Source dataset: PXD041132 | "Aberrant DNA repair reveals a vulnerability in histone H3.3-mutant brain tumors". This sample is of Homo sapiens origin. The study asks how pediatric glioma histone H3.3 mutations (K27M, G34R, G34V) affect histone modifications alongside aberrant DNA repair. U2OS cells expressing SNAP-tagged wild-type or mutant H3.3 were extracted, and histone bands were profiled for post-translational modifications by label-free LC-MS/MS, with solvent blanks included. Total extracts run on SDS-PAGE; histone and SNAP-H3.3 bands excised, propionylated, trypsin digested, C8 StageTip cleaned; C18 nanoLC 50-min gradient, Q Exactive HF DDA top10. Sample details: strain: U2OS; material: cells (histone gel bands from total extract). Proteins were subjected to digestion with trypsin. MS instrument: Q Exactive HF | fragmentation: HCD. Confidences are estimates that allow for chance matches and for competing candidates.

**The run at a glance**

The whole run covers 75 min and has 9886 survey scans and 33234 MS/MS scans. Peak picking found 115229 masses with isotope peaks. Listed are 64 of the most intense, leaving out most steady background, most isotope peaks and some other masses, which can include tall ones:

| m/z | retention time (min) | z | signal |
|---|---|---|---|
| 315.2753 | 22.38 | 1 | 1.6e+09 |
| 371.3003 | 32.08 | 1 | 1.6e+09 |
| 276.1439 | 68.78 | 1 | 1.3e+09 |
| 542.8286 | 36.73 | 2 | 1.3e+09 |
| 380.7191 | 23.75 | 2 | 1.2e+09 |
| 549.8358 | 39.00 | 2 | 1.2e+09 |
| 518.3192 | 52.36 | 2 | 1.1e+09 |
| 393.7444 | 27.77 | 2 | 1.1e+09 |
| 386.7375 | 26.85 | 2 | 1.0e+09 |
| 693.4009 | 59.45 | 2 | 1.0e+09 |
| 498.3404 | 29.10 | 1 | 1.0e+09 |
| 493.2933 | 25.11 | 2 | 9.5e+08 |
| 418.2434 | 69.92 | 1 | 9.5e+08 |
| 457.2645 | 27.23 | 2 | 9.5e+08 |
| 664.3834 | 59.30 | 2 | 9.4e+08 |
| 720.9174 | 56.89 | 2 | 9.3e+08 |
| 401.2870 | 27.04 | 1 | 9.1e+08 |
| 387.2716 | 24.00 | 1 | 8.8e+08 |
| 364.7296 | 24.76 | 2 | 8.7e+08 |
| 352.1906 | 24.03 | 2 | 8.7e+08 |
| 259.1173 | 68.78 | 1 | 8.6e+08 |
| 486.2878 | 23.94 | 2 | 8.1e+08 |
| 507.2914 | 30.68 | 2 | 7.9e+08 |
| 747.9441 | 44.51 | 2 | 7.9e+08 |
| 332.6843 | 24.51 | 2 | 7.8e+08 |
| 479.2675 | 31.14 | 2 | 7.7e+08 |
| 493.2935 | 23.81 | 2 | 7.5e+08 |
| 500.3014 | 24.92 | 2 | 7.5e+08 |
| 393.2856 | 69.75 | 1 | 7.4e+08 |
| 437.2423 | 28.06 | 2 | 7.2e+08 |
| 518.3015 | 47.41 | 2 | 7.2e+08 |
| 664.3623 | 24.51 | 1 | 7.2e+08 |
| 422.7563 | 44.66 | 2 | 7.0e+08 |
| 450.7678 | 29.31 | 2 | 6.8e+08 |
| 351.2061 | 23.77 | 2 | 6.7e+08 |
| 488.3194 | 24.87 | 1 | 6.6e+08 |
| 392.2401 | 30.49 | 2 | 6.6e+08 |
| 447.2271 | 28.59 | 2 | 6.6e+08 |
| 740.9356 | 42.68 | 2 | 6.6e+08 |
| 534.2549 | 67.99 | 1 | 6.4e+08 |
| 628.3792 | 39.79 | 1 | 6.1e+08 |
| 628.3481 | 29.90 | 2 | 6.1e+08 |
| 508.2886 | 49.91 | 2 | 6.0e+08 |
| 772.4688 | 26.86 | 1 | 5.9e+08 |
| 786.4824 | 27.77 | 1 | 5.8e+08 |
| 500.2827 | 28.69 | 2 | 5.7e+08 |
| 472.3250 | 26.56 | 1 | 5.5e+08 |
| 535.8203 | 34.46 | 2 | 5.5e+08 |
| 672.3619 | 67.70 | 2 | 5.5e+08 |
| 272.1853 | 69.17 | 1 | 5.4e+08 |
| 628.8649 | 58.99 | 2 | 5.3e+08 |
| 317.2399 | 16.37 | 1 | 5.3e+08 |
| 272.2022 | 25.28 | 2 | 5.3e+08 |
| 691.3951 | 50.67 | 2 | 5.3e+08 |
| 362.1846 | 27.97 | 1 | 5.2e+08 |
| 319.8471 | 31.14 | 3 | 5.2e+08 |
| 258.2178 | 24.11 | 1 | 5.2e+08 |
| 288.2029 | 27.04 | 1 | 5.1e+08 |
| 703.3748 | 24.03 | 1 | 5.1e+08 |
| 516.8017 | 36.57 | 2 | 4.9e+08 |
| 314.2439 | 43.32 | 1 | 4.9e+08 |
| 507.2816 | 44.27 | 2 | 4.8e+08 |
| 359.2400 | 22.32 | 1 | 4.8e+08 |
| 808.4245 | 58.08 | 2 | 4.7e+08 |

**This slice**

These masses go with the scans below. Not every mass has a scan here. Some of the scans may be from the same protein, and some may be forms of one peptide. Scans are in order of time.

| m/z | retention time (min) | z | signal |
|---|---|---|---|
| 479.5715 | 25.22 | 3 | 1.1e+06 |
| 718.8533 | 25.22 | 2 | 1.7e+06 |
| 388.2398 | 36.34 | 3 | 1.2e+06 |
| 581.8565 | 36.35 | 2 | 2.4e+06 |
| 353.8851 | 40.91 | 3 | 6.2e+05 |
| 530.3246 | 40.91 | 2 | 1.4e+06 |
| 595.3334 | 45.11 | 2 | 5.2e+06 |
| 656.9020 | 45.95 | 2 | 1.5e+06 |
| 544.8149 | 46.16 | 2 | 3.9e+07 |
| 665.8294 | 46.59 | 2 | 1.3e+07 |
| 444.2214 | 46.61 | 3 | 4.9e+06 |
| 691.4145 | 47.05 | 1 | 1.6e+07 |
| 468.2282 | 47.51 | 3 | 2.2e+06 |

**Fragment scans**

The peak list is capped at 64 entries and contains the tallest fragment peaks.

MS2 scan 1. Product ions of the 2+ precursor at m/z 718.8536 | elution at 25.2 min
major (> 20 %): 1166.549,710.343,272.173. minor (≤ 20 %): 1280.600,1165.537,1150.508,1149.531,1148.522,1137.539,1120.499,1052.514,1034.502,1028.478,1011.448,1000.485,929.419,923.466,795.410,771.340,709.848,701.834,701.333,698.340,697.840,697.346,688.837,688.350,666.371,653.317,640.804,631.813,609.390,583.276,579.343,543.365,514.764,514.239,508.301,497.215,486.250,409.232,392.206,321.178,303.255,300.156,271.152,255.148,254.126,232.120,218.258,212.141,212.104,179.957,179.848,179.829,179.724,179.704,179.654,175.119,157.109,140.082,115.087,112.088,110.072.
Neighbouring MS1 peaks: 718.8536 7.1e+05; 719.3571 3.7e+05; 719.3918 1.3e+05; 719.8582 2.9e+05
Call: NRNEQESAVHPR
Confidence in the match: 0.98
From: Drebrin-like protein (DBNL, Q9UJU6)
Assigned peaks: y1+ (175.12), y2+ (272.17), y3+ (409.23), y4+ (508.30), y5+ (579.34), y6+ (666.37), y7+ (795.41), y8+ (923.47), y9+ (1052.51), y10+ (1166.55), b2+ (271.15), b4+ (514.24), b6+ (771.34), b9+ (1028.48), b10+ (1165.54), b10++ (583.28), y1-H2O+ (157.11), y2-NH3+ (255.15), y3-NH3+ (392.21), y9-H2O+ (1034.50), y10-NH3+ (1149.53), y11-NH3++ (653.32), b2-NH3+ (254.13), b4-NH3+ (497.22), b9-NH3+ (1011.45), a9+ (1000.49), a10+ (1137.54), precursor-H2O++ (709.85), precursor-NH3++ (710.34), Imm-H (110.07), Imm-R-NH3 (112.09)

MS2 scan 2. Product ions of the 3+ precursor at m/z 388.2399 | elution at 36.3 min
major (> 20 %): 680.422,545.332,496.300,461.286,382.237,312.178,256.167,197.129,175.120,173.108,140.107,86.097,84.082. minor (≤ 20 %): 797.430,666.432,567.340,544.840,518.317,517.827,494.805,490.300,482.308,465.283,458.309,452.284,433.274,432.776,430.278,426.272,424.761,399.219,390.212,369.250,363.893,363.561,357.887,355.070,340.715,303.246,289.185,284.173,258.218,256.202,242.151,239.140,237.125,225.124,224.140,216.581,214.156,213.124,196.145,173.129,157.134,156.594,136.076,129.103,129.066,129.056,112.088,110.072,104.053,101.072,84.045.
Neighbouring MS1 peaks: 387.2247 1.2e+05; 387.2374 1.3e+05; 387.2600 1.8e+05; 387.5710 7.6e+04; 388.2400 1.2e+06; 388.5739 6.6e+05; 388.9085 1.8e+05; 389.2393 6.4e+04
Call: QLGK[Propionyl]AHLK[Propionyl]R
Confidence in the match: 0.90
From: Rhophilin-1 (RHPN1, Q8TCX5)
Assigned peaks: y1+ (175.12), y5+ (680.42), y5++ (340.72), y6++ (432.78), y7++ (461.29), y8++ (517.83), b2+ (242.15), b8++ (494.81), b2-H2O+ (224.14), b2-NH3+ (225.12), b4-H2O+ (465.28), a1+ (101.07), a2+ (214.16), precursor-H2O+++ (382.24), int LGK[Propionyl]A (426.27), Imm-Q-NH3 (84.05), Imm-L/I (86.10), Imm-H (110.07), Imm-R-NH3 (112.09)

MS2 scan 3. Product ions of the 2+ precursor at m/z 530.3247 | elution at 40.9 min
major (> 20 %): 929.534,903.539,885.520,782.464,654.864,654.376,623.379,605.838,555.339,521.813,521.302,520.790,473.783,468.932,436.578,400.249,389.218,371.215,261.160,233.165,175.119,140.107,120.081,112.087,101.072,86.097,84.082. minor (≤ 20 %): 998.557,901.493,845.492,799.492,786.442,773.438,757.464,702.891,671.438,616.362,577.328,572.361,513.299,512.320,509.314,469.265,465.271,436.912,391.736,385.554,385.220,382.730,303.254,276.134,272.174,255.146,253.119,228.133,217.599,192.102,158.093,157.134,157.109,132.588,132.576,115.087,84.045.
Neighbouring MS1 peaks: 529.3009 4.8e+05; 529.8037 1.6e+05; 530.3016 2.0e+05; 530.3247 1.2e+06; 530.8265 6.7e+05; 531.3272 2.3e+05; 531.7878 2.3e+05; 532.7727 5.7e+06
Call: LFQVK[Propionyl]GRR
Confidence in the match: 0.90
From: Gelsolin (GSN, P06396)
Assigned peaks: y1+ (175.12), y4+ (572.36), y5+ (671.44), y6+ (799.49), y6++ (400.25), y7++ (473.78), b2+ (261.16), b3+ (389.22), y1-H2O+ (157.11), y1-NH3+ (158.09), y3-NH3+ (371.22), y4-NH3+ (555.34), y6-NH3+ (782.46), y6-NH3++ (391.74), y7-NH3+ (929.53), y7-NH3++ (465.27), a2+ (233.17), precursor-NH3++ (521.81), int QV (228.13), int FQ (276.13), Imm-Q-NH3 (84.05), Imm-L/I (86.10), Imm-Q (101.07), Imm-R-NH3 (112.09), Imm-F (120.08)

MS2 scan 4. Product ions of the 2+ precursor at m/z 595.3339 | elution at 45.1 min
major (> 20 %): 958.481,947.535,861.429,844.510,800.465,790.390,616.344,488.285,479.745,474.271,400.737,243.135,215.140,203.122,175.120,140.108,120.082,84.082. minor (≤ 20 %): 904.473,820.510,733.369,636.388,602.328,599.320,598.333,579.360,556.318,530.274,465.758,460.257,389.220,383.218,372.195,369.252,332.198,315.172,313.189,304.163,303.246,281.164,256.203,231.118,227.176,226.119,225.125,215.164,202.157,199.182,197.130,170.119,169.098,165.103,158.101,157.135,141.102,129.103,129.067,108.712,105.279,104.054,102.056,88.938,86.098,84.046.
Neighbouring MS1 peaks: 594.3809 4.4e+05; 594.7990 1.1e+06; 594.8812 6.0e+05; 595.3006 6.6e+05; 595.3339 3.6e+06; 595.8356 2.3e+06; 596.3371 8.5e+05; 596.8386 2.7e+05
Call: EIFK[Propionyl]QK[Propionyl]ER
Confidence in the match: 0.90
From: Drebrin-like protein (DBNL, Q9UJU6)
Assigned peaks: y1+ (175.12), y2+ (304.16), y3+ (488.29), y4+ (616.34), y5+ (800.47), y5++ (400.74), y6+ (947.54), y6++ (474.27), b2+ (243.14), y4-H2O+ (598.33), y4-NH3+ (599.32), y6-NH3++ (465.76), b2-H2O+ (225.13), b3-H2O+ (372.20), b4-H2O+ (556.32), a1+ (102.06), a2+ (215.14), int K[Propionyl]Q (313.19), int FK[Propionyl] (332.20), int FK[Propionyl]Q (460.26), Imm-E-H2O (84.05), Imm-L/I (86.10), Imm-F (120.08)

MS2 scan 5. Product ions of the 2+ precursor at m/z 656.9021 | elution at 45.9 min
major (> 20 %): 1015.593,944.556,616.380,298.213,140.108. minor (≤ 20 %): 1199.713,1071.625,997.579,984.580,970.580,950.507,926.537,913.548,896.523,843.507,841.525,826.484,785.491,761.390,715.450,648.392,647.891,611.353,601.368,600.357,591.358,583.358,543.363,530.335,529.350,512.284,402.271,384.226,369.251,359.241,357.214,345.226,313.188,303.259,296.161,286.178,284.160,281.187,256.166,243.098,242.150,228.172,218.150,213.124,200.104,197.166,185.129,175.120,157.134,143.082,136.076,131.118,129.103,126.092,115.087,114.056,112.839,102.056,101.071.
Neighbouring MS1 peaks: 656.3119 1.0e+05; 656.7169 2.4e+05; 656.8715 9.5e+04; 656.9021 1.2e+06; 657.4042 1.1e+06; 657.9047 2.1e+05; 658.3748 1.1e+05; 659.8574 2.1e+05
Call: LK[Propionyl]ATQVSK[Propionyl]GIR
Confidence in the match: 0.90
From: Gelsolin (GSN, P06396)
Assigned peaks: y1+ (175.12), y3+ (345.23), y4+ (529.35), y5+ (616.38), y6+ (715.45), y7+ (843.51), y8+ (944.56), y9+ (1015.59), y10+ (1199.71), y10++ (600.36), b2+ (298.21), b3+ (369.25), y7-NH3+ (826.48), y8-H2O+ (926.54), y9-H2O+ (997.58), y10-H2O++ (591.36), b2-NH3+ (281.19), precursor-NH3++ (648.39), int K[Propionyl]A-CO (228.17), int K[Propionyl]G (242.15), int K[Propionyl]A (256.17), int K[Propionyl]AT (357.21), Imm-Q (101.07)

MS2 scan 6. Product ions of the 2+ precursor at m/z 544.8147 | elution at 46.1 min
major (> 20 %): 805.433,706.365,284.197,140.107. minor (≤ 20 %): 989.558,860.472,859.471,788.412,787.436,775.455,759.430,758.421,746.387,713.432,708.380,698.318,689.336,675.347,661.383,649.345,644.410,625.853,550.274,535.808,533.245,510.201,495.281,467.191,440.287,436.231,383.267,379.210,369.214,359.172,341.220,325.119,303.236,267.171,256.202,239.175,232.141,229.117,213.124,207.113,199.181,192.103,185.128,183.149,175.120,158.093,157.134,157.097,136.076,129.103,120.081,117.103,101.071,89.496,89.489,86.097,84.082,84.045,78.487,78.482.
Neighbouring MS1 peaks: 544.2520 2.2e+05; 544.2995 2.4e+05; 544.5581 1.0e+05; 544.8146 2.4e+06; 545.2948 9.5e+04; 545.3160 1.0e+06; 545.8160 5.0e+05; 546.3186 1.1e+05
Call: VK[Propionyl]VGVNGFGR
Confidence in the match: 0.90
From: Glyceraldehyde-3-phosphate dehydrogenase (GAPDH, P04406)
Assigned peaks: y1+ (175.12), y2+ (232.14), y3+ (379.21), y4+ (436.23), y5+ (550.27), y6+ (649.35), y7+ (706.37), y8+ (805.43), y9+ (989.56), y9++ (495.28), b2+ (284.20), b3+ (383.27), b4+ (440.29), y1-NH3+ (158.09), y5-NH3+ (533.25), y7-NH3+ (689.34), y8-NH3+ (788.41), b2-NH3+ (267.17), a2+ (256.20), precursor-H2O++ (535.81), int VG-CO (129.10), int VG (157.10), int K[Propionyl]VG (341.22), Imm-F (120.08)

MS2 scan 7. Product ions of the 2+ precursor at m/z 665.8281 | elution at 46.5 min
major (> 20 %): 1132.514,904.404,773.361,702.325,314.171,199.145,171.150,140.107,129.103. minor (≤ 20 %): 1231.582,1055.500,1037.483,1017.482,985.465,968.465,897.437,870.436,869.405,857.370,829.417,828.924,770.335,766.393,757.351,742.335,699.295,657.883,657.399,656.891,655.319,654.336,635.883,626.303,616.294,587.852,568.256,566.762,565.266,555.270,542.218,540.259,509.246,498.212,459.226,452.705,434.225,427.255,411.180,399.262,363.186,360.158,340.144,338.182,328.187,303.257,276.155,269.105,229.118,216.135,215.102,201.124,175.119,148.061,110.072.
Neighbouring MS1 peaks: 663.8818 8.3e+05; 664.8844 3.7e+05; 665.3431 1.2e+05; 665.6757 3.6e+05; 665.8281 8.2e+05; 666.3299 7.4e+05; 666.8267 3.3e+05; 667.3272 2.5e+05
Call: VVDLMAHMASKE
Confidence in the match: 0.99
From: Glyceraldehyde-3-phosphate dehydrogenase (GAPDH, P04406)
Assigned peaks: y1+ (148.06), y2+ (276.16), y3+ (363.19), y4+ (434.23), y5+ (565.27), y6+ (702.33), y7+ (773.36), y8+ (904.40), y8++ (452.71), y9+ (1017.48), y9++ (509.25), y10+ (1132.51), y10++ (566.76), y11+ (1231.58), y11++ (616.29), b2+ (199.15), b3+ (314.17), b4+ (427.26), b7+ (766.39), b8+ (897.44), b9+ (968.47), b10+ (1055.50), b10-H2O+ (1037.48), a2+ (171.15), a4+ (399.26), int DL-CO (201.12), int VD (215.10), int SK (216.14), int DL (229.12), int HM (269.11), int VDL (328.19), int MAH (340.14), int DLM (360.16), int AHMA (411.18), int VDLM (459.23), Imm-H (110.07)

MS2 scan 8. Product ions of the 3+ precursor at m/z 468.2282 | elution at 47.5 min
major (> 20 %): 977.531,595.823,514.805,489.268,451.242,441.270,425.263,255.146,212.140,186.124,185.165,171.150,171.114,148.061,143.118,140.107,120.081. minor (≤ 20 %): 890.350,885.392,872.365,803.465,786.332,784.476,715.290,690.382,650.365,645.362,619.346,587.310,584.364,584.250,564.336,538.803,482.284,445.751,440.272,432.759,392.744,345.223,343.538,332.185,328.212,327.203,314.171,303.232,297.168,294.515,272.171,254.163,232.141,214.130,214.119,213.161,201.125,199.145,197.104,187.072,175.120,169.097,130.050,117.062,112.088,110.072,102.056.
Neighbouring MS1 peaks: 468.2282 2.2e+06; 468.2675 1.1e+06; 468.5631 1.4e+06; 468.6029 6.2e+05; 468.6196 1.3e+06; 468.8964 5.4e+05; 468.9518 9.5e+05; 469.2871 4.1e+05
Call: VVDLMAHM[Oxidation]ASK[Propionyl]E
Confidence in the match: 0.20
Lower-ranked matches: VVDLM[Oxidation]AHMASK[Propionyl]E, probability 0.15; none of these, probability 0.65
These differ only in where the modification sits.
From: Glyceraldehyde-3-phosphate dehydrogenase (GAPDH, P04406), if the peptide is right
Assigned peaks (top candidate): y1+ (148.06), y2+ (332.19), b2+ (199.15), b3+ (314.17), y1-H2O+ (130.05), a2+ (171.15), Imm-E (102.06), Imm-H (110.07)

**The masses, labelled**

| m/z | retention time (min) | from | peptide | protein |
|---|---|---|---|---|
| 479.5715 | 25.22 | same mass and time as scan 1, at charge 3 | NRNEQESAVHPR | DBNL |
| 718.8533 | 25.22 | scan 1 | NRNEQESAVHPR | DBNL |
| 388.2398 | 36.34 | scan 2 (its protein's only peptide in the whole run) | QLGK[Propionyl]AHLK[Propionyl]R | RHPN1 (rests on one peptide) |
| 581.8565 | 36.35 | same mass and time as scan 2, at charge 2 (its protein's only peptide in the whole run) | QLGK[Propionyl]AHLK[Propionyl]R | RHPN1 (rests on one peptide) |
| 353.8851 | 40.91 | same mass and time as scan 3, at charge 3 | LFQVK[Propionyl]GRR | GSN |
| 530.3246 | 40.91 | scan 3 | LFQVK[Propionyl]GRR | GSN |
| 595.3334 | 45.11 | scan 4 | EIFK[Propionyl]QK[Propionyl]ER | DBNL |
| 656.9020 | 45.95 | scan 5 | LK[Propionyl]ATQVSK[Propionyl]GIR | GSN |
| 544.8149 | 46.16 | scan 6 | VK[Propionyl]VGVNGFGR | GAPDH |
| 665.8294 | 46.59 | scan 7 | VVDLMAHMASKE | GAPDH |
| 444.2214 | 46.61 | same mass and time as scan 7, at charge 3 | VVDLMAHMASKE | GAPDH |
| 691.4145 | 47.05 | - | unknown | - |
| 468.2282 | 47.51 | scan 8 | VVDLMAHM[Oxidation]ASK[Propionyl]E (only a guess) | GAPDH, if the peptide is right |

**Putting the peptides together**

- Scans 1 and 4: 2 peptides of Drebrin-like protein (DBNL, Q9UJU6). These scans cover residues 247-266 of its 430 residues.
- Scans 3 and 5: 2 peptides of Gelsolin (GSN, P06396). These scans cover residues 189-196 and 238-248 of its 782 residues.
- Scans 6 and 7: 2 peptides of Glyceraldehyde-3-phosphate dehydrogenase (GAPDH, P04406). These scans cover residues 4-13 and 324-335 of its 335 residues. Scan 8 may belong here too.